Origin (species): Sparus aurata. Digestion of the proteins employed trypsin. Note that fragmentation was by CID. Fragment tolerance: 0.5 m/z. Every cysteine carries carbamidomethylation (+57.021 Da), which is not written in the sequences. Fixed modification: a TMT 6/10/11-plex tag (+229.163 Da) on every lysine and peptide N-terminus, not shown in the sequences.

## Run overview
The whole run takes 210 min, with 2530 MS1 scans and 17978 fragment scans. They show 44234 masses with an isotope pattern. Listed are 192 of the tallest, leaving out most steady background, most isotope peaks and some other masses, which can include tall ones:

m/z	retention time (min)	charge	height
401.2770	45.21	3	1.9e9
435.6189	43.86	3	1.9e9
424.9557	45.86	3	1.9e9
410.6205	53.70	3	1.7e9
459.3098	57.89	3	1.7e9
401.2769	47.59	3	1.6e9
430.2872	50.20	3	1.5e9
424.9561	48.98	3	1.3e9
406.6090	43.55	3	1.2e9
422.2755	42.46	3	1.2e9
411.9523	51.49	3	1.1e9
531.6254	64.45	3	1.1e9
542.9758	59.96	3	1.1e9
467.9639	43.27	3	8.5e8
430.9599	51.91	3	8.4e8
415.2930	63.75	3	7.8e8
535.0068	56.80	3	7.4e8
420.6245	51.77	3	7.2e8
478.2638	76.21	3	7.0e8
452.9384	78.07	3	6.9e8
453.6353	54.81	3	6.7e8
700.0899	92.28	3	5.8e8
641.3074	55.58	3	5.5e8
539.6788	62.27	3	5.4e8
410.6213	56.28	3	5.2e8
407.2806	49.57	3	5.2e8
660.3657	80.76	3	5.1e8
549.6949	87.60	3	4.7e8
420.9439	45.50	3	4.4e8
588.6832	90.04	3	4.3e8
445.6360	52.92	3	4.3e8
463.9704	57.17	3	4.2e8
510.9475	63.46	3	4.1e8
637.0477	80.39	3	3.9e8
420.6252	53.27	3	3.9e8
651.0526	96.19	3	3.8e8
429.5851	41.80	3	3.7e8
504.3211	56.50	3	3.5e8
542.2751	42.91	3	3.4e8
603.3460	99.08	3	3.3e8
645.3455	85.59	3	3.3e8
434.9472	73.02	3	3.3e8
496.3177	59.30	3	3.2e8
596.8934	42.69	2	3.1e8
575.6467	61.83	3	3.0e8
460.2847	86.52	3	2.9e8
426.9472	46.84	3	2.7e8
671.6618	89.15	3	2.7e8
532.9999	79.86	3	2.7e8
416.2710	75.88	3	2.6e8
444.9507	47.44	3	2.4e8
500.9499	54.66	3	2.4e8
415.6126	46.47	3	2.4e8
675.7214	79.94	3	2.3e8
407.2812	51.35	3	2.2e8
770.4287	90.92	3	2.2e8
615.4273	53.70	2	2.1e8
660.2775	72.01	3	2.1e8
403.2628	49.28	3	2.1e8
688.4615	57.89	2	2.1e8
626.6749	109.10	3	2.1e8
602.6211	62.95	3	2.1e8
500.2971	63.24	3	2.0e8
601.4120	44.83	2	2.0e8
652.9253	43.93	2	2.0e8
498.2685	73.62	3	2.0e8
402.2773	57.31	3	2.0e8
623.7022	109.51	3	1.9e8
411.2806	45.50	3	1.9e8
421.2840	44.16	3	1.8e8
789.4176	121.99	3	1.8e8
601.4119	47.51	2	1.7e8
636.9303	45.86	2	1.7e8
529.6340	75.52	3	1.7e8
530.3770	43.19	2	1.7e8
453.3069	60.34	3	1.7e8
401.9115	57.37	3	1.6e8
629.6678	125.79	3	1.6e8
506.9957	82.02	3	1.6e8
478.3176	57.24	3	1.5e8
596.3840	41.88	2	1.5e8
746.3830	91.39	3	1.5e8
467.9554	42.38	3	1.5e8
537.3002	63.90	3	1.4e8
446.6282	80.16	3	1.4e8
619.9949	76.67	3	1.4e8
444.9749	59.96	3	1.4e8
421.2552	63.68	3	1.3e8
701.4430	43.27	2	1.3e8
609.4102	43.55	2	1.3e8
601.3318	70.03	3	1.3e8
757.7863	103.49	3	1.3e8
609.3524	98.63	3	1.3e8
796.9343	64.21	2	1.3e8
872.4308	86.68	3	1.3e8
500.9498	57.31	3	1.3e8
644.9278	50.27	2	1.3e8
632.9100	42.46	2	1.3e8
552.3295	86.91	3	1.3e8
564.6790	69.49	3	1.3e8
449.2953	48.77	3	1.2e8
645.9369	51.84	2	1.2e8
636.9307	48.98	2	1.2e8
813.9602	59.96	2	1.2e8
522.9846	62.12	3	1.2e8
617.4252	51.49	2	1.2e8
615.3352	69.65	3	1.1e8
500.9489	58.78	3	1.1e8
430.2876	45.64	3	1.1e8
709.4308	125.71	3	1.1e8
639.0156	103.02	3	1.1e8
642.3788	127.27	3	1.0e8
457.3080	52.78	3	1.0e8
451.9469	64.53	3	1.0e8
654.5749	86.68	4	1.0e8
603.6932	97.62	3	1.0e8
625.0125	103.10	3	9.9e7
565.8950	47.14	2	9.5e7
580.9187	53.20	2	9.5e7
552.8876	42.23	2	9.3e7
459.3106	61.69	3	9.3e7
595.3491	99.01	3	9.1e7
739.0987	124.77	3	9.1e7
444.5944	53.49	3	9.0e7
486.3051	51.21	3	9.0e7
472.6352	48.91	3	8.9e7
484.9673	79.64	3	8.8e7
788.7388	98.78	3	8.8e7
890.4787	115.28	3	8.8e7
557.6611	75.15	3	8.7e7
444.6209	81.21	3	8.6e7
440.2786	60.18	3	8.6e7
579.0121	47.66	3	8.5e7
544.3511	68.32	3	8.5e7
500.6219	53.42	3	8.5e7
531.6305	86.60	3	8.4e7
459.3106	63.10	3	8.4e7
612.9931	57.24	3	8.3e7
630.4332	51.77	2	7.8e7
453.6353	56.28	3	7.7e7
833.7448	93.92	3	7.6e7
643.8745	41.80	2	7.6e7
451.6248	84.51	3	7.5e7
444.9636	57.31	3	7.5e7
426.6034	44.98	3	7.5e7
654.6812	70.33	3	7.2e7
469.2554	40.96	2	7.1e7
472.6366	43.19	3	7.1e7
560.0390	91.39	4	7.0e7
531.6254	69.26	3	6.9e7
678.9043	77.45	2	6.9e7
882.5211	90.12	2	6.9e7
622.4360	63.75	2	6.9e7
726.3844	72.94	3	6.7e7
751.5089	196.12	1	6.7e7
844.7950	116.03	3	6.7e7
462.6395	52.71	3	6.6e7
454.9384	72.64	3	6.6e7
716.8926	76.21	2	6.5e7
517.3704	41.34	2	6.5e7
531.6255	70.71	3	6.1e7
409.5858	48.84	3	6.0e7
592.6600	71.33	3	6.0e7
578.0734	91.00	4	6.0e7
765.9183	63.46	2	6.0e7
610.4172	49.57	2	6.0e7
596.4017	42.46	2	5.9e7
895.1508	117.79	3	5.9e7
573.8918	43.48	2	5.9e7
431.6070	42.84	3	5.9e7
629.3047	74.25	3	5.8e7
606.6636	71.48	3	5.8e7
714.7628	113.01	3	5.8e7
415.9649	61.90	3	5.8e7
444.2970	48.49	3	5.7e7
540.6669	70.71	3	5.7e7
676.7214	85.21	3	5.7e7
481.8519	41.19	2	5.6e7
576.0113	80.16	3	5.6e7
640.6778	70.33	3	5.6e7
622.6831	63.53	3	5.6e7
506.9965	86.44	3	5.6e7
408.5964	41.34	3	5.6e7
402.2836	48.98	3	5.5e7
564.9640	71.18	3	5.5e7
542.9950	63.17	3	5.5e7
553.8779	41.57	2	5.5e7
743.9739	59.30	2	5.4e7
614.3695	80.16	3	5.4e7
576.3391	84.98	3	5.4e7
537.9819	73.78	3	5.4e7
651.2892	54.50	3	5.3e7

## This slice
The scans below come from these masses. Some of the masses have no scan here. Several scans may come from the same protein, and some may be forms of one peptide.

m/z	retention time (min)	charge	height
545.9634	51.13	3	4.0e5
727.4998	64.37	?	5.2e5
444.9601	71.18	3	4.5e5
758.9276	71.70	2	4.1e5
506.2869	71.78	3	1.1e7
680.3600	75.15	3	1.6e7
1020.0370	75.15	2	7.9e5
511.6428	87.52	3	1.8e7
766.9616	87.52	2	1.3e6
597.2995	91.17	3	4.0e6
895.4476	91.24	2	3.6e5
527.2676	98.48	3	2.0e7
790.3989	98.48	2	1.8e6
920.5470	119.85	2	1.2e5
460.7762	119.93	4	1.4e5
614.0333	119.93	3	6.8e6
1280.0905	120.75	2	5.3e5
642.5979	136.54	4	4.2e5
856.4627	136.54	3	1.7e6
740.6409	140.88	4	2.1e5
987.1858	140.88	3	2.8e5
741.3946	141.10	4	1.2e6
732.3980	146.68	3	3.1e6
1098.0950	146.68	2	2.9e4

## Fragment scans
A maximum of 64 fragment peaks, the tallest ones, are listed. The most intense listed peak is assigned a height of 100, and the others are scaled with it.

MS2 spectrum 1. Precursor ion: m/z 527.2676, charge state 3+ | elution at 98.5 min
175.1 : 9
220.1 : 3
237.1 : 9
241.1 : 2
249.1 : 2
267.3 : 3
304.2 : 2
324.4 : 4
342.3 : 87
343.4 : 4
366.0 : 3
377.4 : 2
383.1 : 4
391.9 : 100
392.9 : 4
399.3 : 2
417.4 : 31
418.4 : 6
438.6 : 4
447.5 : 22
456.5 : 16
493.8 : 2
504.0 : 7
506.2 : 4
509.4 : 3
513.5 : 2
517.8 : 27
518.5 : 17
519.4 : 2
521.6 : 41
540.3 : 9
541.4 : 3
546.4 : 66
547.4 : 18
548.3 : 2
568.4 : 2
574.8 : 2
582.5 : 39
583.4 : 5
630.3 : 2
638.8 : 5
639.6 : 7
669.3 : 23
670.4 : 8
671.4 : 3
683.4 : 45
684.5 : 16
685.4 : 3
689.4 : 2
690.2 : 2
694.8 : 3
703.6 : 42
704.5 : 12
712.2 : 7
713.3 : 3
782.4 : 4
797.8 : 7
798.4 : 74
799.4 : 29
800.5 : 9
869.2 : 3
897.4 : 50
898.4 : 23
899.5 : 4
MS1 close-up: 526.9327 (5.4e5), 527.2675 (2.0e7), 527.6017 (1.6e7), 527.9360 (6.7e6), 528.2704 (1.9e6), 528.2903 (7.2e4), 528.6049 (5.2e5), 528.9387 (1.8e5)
Peak annotations: [(175.1, "y1"), (304.2, "y2"), (417.4, "y3"), (546.4, "y4"), (683.4, "y5"), (342.3, "y5^2"), (782.4, "y6"), (391.9, "y6^2"), (456.5, "y7^2"), (540.3, "b2"), (669.3, "b3"), (798.4, "b4"), (897.4, "b5"), (517.8, "b6^2"), (582.5, "b7^2"), (703.6, "b9^2"), (399.3, "y3-H2O"), (447.5, "y7-H2O^2"), (521.6, "prec-H2O^3"), (418.4, "y3 iso1"), (541.4, "b2 iso1"), (547.4, "y4 iso1"), (670.4, "b3 iso1"), (684.5, "y5 iso1"), (799.4, "b4 iso1"), (898.4, "b5 iso1")]
Top candidate: FYEEVHELER
Match confidence: confident, 99%

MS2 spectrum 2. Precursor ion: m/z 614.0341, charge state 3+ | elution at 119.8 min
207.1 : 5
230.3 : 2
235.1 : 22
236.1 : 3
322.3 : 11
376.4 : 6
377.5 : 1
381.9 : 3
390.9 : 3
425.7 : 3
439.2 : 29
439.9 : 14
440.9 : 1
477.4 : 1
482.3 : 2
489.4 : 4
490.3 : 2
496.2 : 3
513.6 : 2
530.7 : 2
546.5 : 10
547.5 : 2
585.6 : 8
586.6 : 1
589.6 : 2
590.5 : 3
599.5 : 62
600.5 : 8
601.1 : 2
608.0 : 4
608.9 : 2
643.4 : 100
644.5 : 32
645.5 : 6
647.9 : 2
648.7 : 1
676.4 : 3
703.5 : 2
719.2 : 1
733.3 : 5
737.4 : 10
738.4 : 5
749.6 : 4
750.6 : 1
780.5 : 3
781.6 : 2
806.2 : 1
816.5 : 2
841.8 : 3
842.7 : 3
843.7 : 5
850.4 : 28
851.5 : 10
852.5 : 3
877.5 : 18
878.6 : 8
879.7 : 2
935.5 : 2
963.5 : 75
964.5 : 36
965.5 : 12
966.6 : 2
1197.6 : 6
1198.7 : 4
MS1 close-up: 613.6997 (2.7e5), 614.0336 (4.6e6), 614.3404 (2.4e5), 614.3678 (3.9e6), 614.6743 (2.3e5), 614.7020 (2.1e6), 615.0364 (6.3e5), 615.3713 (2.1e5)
Peak annotations: [(376.4, "y1"), (489.4, "y2"), (546.5, "y3"), (643.4, "y4"), (322.3, "y4^2"), (780.5, "y5"), (390.9, "y5^2"), (877.5, "y6"), (439.2, "y6^2"), (749.6, "y11^2"), (737.4, "b4"), (850.4, "b5"), (963.5, "b6"), (482.3, "b6^2"), (1197.6, "b8"), (599.5, "b8^2"), (676.4, "b10^2"), (377.5, "y1 iso1"), (490.3, "y2 iso1"), (547.5, "y3 iso1"), (644.5, "y4 iso1"), (738.4, "b4 iso1"), (781.6, "y5 iso1"), (851.5, "b5 iso1"), (878.6, "y6 iso1"), (964.5, "b6 iso1"), (1198.7, "b8 iso1")]
Top candidate: ISCFLLPHPGLK
Match confidence: confident, 99%

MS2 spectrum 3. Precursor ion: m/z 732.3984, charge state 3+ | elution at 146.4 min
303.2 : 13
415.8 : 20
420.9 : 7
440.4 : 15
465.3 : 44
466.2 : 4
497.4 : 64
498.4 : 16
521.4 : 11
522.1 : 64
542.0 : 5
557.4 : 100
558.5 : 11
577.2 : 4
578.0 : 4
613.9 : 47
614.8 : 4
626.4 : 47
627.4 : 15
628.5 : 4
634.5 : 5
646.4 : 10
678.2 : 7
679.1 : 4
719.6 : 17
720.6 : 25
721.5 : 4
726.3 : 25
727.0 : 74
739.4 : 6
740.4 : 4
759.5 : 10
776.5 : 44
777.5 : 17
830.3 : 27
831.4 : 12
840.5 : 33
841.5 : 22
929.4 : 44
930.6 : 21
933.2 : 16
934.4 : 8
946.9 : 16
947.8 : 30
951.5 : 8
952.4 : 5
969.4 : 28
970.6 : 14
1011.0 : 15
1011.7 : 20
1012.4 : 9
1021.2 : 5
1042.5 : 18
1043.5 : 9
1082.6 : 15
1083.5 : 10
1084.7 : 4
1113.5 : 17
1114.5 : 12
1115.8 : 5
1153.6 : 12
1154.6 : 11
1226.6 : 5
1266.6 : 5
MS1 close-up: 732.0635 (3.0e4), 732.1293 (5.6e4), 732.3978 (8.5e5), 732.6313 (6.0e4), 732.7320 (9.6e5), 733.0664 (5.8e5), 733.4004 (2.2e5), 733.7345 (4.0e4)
Peak annotations: [(303.2, "y2"), (440.4, "y3"), (497.4, "y4"), (626.4, "y5"), (739.4, "y6"), (840.5, "y7"), (420.9, "y7^2"), (969.4, "y8"), (1082.6, "y9"), (542.0, "y9^2"), (1153.6, "y10"), (577.2, "y10^2"), (1266.6, "y11"), (646.4, "b4"), (759.5, "b5"), (830.3, "b6"), (415.8, "b6^2"), (929.4, "b7"), (465.3, "b7^2"), (1042.5, "b8"), (1113.5, "b9"), (557.4, "b9^2"), (1226.6, "b10"), (613.9, "b10^2"), (678.2, "b11^2"), (946.9, "b16^2"), (1011.0, "b17^2"), (951.5, "y8-H2O"), (776.5, "b13-H2O^2"), (726.3, "prec-H2O^3"), (498.4, "y4 iso1"), (627.4, "y5 iso1"), (831.4, "b6 iso1"), (841.5, "y7 iso1"), (930.6, "b7 iso1"), (970.6, "y8 iso1"), (1043.5, "b8 iso1"), (1083.5, "y9 iso1"), (1114.5, "b9 iso1"), (1154.6, "y10 iso1")]
Top candidate: SEAEIAVIALETLEGHQR
Match confidence: confident, 99%

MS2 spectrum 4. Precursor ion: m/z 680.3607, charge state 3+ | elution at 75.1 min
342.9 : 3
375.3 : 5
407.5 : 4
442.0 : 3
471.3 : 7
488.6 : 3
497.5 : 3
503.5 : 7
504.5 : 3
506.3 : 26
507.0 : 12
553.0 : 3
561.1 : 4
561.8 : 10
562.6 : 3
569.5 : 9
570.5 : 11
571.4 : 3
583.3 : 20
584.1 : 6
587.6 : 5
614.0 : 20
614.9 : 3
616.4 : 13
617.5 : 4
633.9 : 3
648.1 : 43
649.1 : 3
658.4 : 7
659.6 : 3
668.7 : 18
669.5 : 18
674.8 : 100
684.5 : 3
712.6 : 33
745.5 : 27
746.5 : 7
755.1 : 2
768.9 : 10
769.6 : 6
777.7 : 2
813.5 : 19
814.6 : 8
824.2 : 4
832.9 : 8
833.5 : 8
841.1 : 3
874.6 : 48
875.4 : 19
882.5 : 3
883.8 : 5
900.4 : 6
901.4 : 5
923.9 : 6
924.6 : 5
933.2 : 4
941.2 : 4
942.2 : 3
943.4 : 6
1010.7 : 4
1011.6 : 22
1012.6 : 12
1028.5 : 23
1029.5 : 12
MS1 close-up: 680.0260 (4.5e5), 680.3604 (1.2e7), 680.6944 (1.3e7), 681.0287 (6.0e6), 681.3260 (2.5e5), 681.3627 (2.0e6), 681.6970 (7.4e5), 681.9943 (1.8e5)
Peak annotations: [(375.3, "y3"), (503.5, "y4"), (616.4, "y5"), (745.5, "y6"), (874.6, "y7"), (1011.6, "y8"), (614.0, "y10^2"), (471.3, "b2"), (684.5, "b4"), (813.5, "b5"), (1028.5, "b7"), (583.3, "b8^2"), (648.1, "b9^2"), (712.6, "b10^2"), (768.9, "b11^2"), (832.9, "b12^2"), (570.5, "b3 or y9^2"), (504.5, "y4 iso1"), (617.5, "y5 iso1"), (746.5, "y6 iso1"), (814.6, "b5 iso1"), (875.4, "y7 iso1"), (1012.6, "y8 iso1"), (1029.5, "b7 iso1")]
Top candidate: LQVNESQHEELQTVR
Match confidence: confident, 99%

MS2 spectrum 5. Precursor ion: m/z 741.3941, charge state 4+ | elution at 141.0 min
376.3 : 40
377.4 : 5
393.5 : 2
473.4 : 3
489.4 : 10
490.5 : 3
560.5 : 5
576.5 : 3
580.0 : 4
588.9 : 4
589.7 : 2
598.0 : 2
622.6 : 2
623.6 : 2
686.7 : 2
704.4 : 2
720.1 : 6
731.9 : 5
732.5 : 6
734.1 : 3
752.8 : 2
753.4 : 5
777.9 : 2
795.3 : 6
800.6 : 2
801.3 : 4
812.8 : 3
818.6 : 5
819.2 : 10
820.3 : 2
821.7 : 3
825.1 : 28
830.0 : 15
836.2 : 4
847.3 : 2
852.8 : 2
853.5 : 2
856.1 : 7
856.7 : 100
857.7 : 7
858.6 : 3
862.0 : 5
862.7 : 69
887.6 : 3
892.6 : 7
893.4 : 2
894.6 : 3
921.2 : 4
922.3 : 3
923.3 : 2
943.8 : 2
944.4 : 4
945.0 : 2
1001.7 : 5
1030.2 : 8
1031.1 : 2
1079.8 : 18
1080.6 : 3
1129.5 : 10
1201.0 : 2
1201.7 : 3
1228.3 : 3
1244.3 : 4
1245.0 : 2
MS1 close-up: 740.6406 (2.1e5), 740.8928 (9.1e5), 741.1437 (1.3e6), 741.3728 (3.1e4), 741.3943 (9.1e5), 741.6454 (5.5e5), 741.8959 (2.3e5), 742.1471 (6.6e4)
Peak annotations: none
Top candidate: unidentified

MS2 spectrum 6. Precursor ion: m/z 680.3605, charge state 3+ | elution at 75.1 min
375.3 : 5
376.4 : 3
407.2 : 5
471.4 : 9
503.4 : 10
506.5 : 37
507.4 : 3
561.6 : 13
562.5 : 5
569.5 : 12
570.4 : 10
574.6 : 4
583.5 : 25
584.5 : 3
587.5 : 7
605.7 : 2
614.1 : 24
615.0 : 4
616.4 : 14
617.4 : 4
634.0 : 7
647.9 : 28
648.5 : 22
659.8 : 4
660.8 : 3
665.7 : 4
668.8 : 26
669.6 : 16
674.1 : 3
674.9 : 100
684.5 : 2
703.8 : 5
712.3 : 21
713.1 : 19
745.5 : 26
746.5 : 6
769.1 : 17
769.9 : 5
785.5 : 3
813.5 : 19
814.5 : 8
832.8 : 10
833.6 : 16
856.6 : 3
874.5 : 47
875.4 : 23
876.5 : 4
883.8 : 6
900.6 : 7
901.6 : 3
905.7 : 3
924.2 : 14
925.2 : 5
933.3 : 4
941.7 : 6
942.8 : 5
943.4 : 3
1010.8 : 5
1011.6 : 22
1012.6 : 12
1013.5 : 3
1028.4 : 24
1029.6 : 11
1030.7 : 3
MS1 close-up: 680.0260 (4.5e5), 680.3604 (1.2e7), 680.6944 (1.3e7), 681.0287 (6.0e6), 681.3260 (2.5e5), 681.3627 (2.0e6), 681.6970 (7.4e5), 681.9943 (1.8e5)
Same precursor as scan 4 and at about the same time. Shared peaks include that scan's b12^2, y3, y4, y5, y6, y7, y8 and y10^2.
Peak annotations: [(375.3, "y3"), (503.4, "y4"), (616.4, "y5"), (745.5, "y6"), (874.5, "y7"), (1011.6, "y8"), (506.5, "y8^2"), (614.1, "y10^2"), (471.4, "b2"), (684.5, "b4"), (813.5, "b5"), (900.6, "b6"), (583.5, "b8^2"), (647.9, "b9^2"), (712.3, "b10^2"), (769.1, "b11^2"), (832.8, "b12^2"), (924.2, "b14-H2O^2"), (617.4, "y5 iso1"), (746.5, "y6 iso1"), (814.5, "b5 iso1"), (875.4, "y7 iso1"), (901.6, "b6 iso1"), (1012.6, "y8 iso1")]
Top candidate: LQVNESQHEELQTVR
Match confidence: confident, 99%

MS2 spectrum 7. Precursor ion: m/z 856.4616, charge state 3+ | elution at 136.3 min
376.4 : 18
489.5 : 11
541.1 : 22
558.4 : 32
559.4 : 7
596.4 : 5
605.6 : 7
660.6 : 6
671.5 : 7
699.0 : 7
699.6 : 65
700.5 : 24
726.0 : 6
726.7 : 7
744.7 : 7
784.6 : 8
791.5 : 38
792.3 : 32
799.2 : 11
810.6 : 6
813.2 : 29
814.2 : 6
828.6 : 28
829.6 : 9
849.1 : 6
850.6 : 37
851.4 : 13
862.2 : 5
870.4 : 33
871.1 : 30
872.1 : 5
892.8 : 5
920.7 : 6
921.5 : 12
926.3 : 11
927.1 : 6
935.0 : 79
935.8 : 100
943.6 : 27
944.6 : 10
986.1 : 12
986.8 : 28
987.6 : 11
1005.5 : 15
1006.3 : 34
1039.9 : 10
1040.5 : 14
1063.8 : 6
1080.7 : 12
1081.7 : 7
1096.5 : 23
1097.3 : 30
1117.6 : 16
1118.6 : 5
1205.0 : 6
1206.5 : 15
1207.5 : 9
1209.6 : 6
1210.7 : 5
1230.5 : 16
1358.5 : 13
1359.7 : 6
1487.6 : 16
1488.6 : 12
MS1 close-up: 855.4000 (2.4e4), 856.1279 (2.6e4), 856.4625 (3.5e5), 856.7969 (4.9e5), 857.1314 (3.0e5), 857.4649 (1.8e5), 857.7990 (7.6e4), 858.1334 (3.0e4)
Peak annotations: [(376.4, "y1"), (489.5, "y2"), (699.6, "y4"), (828.6, "y5"), (943.6, "y6"), (1080.7, "y7"), (541.1, "y7^2"), (1209.6, "y8"), (605.6, "y8^2"), (726.0, "y10^2"), (791.5, "y11^2"), (849.1, "y12^2"), (892.8, "y13^2"), (1005.5, "y15^2"), (558.4, "b3"), (671.5, "b4"), (784.6, "b5"), (1117.6, "b8"), (744.7, "b11^2"), (813.2, "b12^2"), (870.4, "b13^2"), (935.0, "b14^2"), (1039.9, "b16^2"), (1096.5, "b17^2"), (810.6, "y5-H2O"), (660.6, "y9-H2O^2"), (850.6, "prec-H2O^3"), (559.4, "b3 iso1"), (700.5, "y4 iso1"), (829.6, "y5 iso1"), (944.6, "y6 iso1"), (1081.7, "y7 iso1"), (1118.6, "b8 iso1"), (1210.7, "y8 iso1")]
Top candidate: NVDLLSDMLQEHDEPILK
Match confidence: confident, 99%

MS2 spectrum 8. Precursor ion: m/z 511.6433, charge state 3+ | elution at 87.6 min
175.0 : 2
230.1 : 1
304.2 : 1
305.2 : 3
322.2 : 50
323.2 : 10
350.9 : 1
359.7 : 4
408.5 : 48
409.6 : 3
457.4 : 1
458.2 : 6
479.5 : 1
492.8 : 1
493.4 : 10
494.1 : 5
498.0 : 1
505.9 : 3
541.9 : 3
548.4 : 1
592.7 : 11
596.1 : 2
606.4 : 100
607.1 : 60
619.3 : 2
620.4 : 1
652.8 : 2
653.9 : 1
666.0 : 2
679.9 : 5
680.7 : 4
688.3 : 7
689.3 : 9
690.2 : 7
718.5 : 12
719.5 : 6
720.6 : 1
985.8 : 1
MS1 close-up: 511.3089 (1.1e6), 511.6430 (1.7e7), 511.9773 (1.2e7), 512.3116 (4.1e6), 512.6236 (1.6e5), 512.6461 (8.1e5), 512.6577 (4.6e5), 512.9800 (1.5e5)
Peak annotations: [(322.2, "y2"), (718.5, "y6"), (359.7, "y6^2"), (408.5, "b3^2"), (458.2, "b4^2"), (493.4, "b5^2"), (541.9, "b6^2"), (606.4, "b7^2"), (679.9, "b8^2"), (305.2, "y2-NH3"), (505.9, "prec-H2O^3"), (719.5, "y6 iso1")]
Top candidate: LKDVAPEFR
Match confidence: confident, 99%

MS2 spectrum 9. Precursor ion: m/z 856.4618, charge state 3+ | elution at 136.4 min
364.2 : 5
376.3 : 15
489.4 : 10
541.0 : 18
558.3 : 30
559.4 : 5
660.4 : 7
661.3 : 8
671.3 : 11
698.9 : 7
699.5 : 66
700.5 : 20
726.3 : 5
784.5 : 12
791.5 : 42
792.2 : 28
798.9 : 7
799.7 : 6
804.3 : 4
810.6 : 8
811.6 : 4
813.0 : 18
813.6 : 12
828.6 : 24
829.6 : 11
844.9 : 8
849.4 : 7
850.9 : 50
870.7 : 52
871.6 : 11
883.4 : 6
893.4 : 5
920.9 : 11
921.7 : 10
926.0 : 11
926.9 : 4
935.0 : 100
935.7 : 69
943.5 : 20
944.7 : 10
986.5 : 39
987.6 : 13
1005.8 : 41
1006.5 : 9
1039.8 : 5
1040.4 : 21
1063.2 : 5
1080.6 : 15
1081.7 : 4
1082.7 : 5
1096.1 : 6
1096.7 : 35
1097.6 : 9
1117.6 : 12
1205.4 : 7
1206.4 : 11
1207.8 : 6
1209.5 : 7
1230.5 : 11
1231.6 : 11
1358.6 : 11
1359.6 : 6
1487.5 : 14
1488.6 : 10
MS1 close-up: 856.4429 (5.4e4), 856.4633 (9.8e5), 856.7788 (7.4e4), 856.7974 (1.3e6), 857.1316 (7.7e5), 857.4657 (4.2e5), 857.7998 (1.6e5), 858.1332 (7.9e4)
The same precursor as scan 7 and at about the same time. Recurring here: scan 7's y4, y5, y6, y7, y7^2, y8, y11^2 and y15^2.
Peak annotations: [(376.3, "y1"), (489.4, "y2"), (699.5, "y4"), (828.6, "y5"), (943.5, "y6"), (1080.6, "y7"), (541.0, "y7^2"), (1209.5, "y8"), (791.5, "y11^2"), (1005.8, "y15^2"), (1063.2, "y16^2"), (558.3, "b3"), (784.5, "b5"), (986.5, "b7"), (1117.6, "b8"), (1358.6, "b10"), (813.0, "b12^2"), (870.7, "b13^2"), (935.0, "b14^2"), (1040.4, "b16^2"), (1096.7, "b17^2"), (810.6, "y5-H2O"), (660.4, "y9-H2O^2"), (883.4, "y13-H2O^2"), (926.0, "b14-H2O^2"), (850.9, "prec-H2O^3"), (559.4, "b3 iso1"), (700.5, "y4 iso1"), (811.6, "y5-H2O iso1"), (829.6, "y5 iso1"), (944.7, "y6 iso1"), (987.6, "b7 iso1"), (1081.7, "y7 iso1"), (1359.6, "b10 iso1")]
Top candidate: NVDLLSDMLQEHDEPILK
Match confidence: confident, 99%

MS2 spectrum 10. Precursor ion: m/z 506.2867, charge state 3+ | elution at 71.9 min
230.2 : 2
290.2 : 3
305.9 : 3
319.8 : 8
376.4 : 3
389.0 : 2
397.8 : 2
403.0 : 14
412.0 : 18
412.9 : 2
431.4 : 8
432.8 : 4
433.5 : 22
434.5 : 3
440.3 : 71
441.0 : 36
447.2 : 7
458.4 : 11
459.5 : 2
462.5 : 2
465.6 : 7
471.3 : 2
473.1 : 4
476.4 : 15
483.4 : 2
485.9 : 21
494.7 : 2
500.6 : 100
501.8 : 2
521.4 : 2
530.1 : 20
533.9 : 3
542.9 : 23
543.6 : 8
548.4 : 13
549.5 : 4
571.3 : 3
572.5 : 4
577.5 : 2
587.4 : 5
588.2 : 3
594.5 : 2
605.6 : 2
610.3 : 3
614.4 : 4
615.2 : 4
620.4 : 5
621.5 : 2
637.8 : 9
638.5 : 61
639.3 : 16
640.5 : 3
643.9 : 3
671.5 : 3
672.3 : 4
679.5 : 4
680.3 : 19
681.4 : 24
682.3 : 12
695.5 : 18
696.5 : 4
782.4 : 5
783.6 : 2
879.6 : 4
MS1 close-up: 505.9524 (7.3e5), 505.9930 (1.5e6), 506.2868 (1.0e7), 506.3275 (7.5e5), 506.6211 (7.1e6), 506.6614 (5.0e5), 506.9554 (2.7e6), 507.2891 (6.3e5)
Peak annotations: [(376.4, "y1"), (433.5, "y2"), (548.4, "y3"), (695.5, "y4"), (879.6, "y6"), (440.3, "y6^2"), (638.5, "b4"), (319.8, "b4^2"), (412.0, "b6^2"), (542.9, "b8^2"), (403.0, "b6-H2O^2"), (476.4, "b7-H2O^2"), (500.6, "prec-H2O^3"), (434.5, "y2 iso1"), (549.5, "y3 iso1"), (639.3, "b4 iso1"), (696.5, "y4 iso1")]
Top candidate: VATHPSFDGK
Match confidence: confident, 99%

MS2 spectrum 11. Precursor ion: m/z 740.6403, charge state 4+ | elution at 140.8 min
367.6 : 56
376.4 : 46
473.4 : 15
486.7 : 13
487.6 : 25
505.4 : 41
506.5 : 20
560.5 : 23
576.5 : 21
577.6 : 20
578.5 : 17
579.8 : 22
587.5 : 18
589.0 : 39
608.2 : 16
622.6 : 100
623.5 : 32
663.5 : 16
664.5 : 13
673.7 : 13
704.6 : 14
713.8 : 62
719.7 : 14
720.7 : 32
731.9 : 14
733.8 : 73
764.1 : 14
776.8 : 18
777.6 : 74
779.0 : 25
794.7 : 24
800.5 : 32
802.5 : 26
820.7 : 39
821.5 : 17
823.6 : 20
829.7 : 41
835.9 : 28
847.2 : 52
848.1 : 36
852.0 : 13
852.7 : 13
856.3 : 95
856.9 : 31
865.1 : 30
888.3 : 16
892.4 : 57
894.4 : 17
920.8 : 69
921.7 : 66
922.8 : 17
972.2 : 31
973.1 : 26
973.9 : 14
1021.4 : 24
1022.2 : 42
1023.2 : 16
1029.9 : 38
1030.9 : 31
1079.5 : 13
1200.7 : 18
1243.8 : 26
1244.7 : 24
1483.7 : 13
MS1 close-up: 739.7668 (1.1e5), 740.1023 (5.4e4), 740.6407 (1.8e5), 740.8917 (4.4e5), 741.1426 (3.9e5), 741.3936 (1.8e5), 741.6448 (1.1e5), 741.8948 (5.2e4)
Peak annotations: [(376.4, "y1"), (473.4, "y2"), (560.5, "y3"), (589.0, "y9^2"), (663.5, "y16^3"), (835.9, "b12^2"), (892.4, "b13^2"), (1200.7, "b19^2"), (823.6, "b5-H2O")]
Top candidate: QIIEQMVIDEELLGDGHSYSPK
Match confidence: fairly confident, 90%

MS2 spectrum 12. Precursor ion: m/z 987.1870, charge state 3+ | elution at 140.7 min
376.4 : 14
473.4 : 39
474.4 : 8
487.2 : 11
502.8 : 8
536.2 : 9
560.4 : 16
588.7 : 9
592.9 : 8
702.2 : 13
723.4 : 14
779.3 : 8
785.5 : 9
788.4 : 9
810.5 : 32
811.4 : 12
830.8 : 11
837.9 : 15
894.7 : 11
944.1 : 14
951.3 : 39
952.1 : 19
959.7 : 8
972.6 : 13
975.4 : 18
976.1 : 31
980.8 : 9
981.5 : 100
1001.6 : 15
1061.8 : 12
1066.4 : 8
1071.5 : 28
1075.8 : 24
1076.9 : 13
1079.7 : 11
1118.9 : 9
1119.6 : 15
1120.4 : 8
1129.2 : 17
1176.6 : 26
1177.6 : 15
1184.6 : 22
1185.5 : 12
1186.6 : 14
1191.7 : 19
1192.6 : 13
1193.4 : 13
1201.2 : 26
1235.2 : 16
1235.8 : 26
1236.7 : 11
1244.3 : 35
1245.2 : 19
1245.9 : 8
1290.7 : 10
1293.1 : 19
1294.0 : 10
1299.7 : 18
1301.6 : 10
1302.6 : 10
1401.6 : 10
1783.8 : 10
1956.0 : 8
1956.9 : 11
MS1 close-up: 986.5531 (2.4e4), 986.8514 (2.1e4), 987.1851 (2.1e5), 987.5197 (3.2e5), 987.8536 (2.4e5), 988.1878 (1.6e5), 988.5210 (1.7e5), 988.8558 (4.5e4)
The same neutral mass as scan 11, at another charge and at about the same time. Recurring here: that scan's y1, y2, y3 and y9^2.
Peak annotations: [(376.4, "y1"), (473.4, "y2"), (560.4, "y3"), (723.4, "y4"), (810.5, "y5"), (502.8, "y7^2"), (1119.6, "y8"), (1176.6, "y9"), (588.7, "y9^2"), (702.2, "y11^2"), (1301.6, "y21^2"), (972.6, "b6"), (1071.5, "b7"), (1184.6, "b8"), (1299.7, "b9"), (779.3, "b11^2"), (1956.0, "b15"), (1075.8, "b17^2"), (1244.3, "b20^2"), (1191.7, "b19-H2O^2"), (1235.2, "b20-H2O^2"), (830.8, "y13^2 or y20^3"), (981.5, "prec-H2O^3"), (474.4, "y2 iso1"), (811.4, "y5 iso1"), (1120.4, "y8 iso1"), (1177.6, "y9 iso1"), (1185.5, "b8 iso1"), (1956.9, "b15 iso1")]
Top candidate: QIIEQMVIDEELLGDGHSYSPK
Match confidence: confident, 99%

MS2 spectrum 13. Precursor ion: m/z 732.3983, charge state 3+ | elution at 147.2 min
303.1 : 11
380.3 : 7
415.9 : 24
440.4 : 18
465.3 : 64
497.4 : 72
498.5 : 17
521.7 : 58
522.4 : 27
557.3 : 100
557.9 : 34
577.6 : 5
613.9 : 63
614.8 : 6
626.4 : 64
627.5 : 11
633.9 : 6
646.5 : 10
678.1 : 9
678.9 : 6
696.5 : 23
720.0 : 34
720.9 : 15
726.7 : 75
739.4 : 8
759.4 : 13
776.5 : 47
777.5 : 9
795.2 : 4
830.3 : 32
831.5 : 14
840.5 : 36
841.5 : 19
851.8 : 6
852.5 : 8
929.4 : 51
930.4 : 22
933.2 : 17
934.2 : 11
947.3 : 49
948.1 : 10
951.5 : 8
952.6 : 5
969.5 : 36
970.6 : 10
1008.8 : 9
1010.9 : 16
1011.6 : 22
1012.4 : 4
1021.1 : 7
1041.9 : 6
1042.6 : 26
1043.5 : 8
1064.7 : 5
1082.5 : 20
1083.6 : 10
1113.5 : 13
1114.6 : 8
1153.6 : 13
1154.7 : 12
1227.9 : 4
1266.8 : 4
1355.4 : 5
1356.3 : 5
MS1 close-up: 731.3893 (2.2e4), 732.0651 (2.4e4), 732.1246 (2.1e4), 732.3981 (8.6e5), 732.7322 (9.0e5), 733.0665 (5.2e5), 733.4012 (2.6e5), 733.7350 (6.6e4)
Same precursor as scan 3. The peaks in common include that scan's y5, y6, y7, y8, y9, y10, y10^2 and y11.
Peak annotations: [(303.1, "y2"), (440.4, "y3"), (497.4, "y4"), (626.4, "y5"), (739.4, "y6"), (840.5, "y7"), (969.5, "y8"), (1082.5, "y9"), (1153.6, "y10"), (577.6, "y10^2"), (1266.8, "y11"), (633.9, "y11^2"), (646.5, "b4"), (759.4, "b5"), (830.3, "b6"), (415.9, "b6^2"), (929.4, "b7"), (1042.6, "b8"), (557.3, "b9^2"), (613.9, "b10^2"), (947.3, "b16^2"), (951.5, "y8-H2O"), (1064.7, "y9-H2O"), (720.0, "b12-H2O^2"), (776.5, "b13-H2O^2"), (726.7, "prec-H2O^3"), (498.5, "y4 iso1"), (627.5, "y5 iso1"), (831.5, "b6 iso1"), (841.5, "y7 iso1"), (930.4, "b7 iso1"), (952.6, "y8-H2O iso1"), (970.6, "y8 iso1"), (1043.5, "b8 iso1"), (1083.6, "y9 iso1"), (1154.7, "y10 iso1")]
Top candidate: SEAEIAVIALETLEGHQR
Match confidence: confident, 99%

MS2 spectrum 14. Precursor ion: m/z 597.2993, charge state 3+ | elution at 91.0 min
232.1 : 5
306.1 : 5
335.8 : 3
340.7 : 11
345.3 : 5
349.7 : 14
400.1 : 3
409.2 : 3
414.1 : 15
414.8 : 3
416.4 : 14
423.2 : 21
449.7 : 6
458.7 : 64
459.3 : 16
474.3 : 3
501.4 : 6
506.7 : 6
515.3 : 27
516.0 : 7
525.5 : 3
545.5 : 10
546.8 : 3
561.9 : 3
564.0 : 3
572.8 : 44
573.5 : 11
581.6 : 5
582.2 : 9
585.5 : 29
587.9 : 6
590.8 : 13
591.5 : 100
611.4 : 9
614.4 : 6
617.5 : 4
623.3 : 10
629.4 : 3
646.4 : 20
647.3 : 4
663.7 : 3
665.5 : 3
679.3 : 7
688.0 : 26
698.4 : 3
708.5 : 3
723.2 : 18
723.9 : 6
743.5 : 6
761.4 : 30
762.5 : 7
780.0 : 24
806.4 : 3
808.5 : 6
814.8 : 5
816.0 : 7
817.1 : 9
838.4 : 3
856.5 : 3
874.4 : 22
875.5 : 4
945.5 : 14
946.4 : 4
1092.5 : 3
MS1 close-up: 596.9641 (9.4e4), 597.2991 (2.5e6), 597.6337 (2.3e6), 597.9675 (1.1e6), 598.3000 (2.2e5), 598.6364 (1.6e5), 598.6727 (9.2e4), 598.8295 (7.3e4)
Peak annotations: [(232.1, "y2"), (345.3, "y3"), (416.4, "y4"), (545.5, "y5"), (646.4, "y6"), (761.4, "y7"), (874.4, "y8"), (945.5, "y9"), (1092.5, "y10"), (546.8, "y10^2"), (590.8, "y11^2"), (474.3, "b2"), (611.4, "b3"), (698.4, "b4"), (349.7, "b4^2"), (423.2, "b5^2"), (458.7, "b6^2"), (515.3, "b7^2"), (572.8, "b8^2"), (623.3, "b9^2"), (688.0, "b10^2"), (723.2, "b11^2"), (780.0, "b12^2"), (808.5, "b13^2"), (856.5, "y8-H2O"), (591.5, "prec-H2O^3"), (647.3, "y6 iso1"), (762.5, "y7 iso1"), (875.5, "y8 iso1"), (946.4, "y9 iso1")]
Top candidate: EDHSFALDTEALGR
Match confidence: confident, 99%

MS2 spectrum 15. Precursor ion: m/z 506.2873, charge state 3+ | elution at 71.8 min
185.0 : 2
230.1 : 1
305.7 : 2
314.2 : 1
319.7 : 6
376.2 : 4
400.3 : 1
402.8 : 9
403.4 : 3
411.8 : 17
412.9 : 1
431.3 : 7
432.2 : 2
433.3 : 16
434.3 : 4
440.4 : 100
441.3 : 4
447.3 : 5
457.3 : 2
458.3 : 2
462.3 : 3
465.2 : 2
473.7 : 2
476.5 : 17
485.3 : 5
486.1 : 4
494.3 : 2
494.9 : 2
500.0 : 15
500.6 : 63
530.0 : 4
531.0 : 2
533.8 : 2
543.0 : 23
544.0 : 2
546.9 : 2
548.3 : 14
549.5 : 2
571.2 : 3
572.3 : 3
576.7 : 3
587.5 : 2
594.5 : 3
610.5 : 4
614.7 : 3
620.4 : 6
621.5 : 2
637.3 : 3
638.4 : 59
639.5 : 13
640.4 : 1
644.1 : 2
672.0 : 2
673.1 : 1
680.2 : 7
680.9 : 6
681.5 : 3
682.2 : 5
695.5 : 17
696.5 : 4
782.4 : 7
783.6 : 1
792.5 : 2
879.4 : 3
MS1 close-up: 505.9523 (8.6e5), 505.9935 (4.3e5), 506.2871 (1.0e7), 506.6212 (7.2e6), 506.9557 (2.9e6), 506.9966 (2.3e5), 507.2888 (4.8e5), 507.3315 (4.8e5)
The same precursor as scan 10 and at about the same time. Recurring here: that scan's b4^2, b6^2, b8^2, y1, y2, y3, y4 and y6^2.
Peak annotations: [(376.2, "y1"), (433.3, "y2"), (548.3, "y3"), (695.5, "y4"), (782.4, "y5"), (440.4, "y6^2"), (638.4, "b4"), (319.7, "b4^2"), (411.8, "b6^2"), (485.3, "b7^2"), (543.0, "b8^2"), (620.4, "b4-H2O"), (402.8, "b6-H2O^2"), (476.5, "b7-H2O^2"), (500.6, "prec-H2O^3"), (434.3, "y2 iso1"), (549.5, "y3 iso1"), (621.5, "b4-H2O iso1"), (639.5, "b4 iso1"), (696.5, "y4 iso1"), (783.6, "y5 iso1")]
Top candidate: VATHPSFDGK
Match confidence: confident, 99%

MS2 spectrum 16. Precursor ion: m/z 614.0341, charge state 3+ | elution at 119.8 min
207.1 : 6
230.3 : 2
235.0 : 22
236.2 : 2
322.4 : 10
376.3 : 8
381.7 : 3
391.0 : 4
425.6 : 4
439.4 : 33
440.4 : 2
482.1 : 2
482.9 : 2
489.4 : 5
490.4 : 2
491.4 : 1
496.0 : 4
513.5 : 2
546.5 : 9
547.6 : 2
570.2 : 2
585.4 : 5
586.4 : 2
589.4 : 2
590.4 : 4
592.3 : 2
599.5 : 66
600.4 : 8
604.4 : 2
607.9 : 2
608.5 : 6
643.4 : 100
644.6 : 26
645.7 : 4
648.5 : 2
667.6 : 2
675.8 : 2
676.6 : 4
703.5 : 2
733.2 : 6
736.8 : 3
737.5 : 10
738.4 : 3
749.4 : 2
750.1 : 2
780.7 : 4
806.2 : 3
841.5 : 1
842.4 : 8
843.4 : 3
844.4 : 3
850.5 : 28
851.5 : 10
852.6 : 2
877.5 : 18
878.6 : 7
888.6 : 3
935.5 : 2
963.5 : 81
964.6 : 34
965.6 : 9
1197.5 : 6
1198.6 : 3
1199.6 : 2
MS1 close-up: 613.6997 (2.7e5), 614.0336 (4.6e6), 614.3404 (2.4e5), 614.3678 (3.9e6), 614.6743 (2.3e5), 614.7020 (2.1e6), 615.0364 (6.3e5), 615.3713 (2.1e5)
Same precursor as scan 2 and at about the same time. Recurring here: scan 2's y3, y4, y4^2, y5, y5^2, y6, y6^2 and y11^2.
Peak annotations: [(376.3, "y1"), (489.4, "y2"), (546.5, "y3"), (643.4, "y4"), (322.4, "y4^2"), (780.7, "y5"), (391.0, "y5^2"), (877.5, "y6"), (439.4, "y6^2"), (496.0, "y7^2"), (749.4, "y11^2"), (737.5, "b4"), (850.5, "b5"), (963.5, "b6"), (1197.5, "b8"), (599.5, "b8^2"), (676.6, "b10^2"), (733.2, "b11^2"), (490.4, "y2 iso1"), (547.6, "y3 iso1"), (644.6, "y4 iso1"), (738.4, "b4 iso1"), (851.5, "b5 iso1"), (878.6, "y6 iso1"), (964.6, "b6 iso1"), (1198.6, "b8 iso1")]
Top candidate: ISCFLLPHPGLK
Match confidence: confident, 99%

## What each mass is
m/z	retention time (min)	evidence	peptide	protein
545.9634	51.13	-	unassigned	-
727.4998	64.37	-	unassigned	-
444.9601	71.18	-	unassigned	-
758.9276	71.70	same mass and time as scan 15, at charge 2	VATHPSFDGK	ATL3
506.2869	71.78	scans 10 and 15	VATHPSFDGK	ATL3
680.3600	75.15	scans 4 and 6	LQVNESQHEELQTVR	ATL3
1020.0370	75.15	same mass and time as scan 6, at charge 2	LQVNESQHEELQTVR	ATL3
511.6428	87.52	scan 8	LKDVAPEFR	ATL3
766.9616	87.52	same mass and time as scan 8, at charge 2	LKDVAPEFR	ATL3
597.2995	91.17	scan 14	EDHSFALDTEALGR	ATL3
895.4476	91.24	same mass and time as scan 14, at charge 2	EDHSFALDTEALGR	ATL3
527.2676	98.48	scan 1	FYEEVHELER	NAP1L1
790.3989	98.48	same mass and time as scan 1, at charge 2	FYEEVHELER	NAP1L1
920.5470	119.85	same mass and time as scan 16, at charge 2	ISCFLLPHPGLK	ATL3
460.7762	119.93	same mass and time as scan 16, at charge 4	ISCFLLPHPGLK	ATL3
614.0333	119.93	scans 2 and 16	ISCFLLPHPGLK	ATL3
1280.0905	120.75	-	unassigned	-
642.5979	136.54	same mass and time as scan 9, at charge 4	NVDLLSDMLQEHDEPILK	NAP1L1
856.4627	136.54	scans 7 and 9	NVDLLSDMLQEHDEPILK	NAP1L1
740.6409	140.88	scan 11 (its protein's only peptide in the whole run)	QIIEQMVIDEELLGDGHSYSPK	PSMB4 (rests on one peptide)
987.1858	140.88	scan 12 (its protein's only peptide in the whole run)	QIIEQMVIDEELLGDGHSYSPK	PSMB4 (rests on one peptide)
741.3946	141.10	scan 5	unassigned	-
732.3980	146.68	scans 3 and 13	SEAEIAVIALETLEGHQR	FLOT1
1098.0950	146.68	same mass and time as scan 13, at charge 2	SEAEIAVIALETLEGHQR	FLOT1

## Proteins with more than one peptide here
- Scans 1, 7 and 9: 2 peptides of Nucleosome assembly protein 1-like 1 (NAP1L1, A0A671YLG1). These scans cover residues 80-89 and 166-183 of its 413 residues.
- Scans 2, 4, 6, 8, 10, 14, 15 and 16: 5 peptides of Atlastin 3 (ATL3, A0A671UIP9). These scans cover residues 16-29, 214-228 and 238-268 of its 511 residues.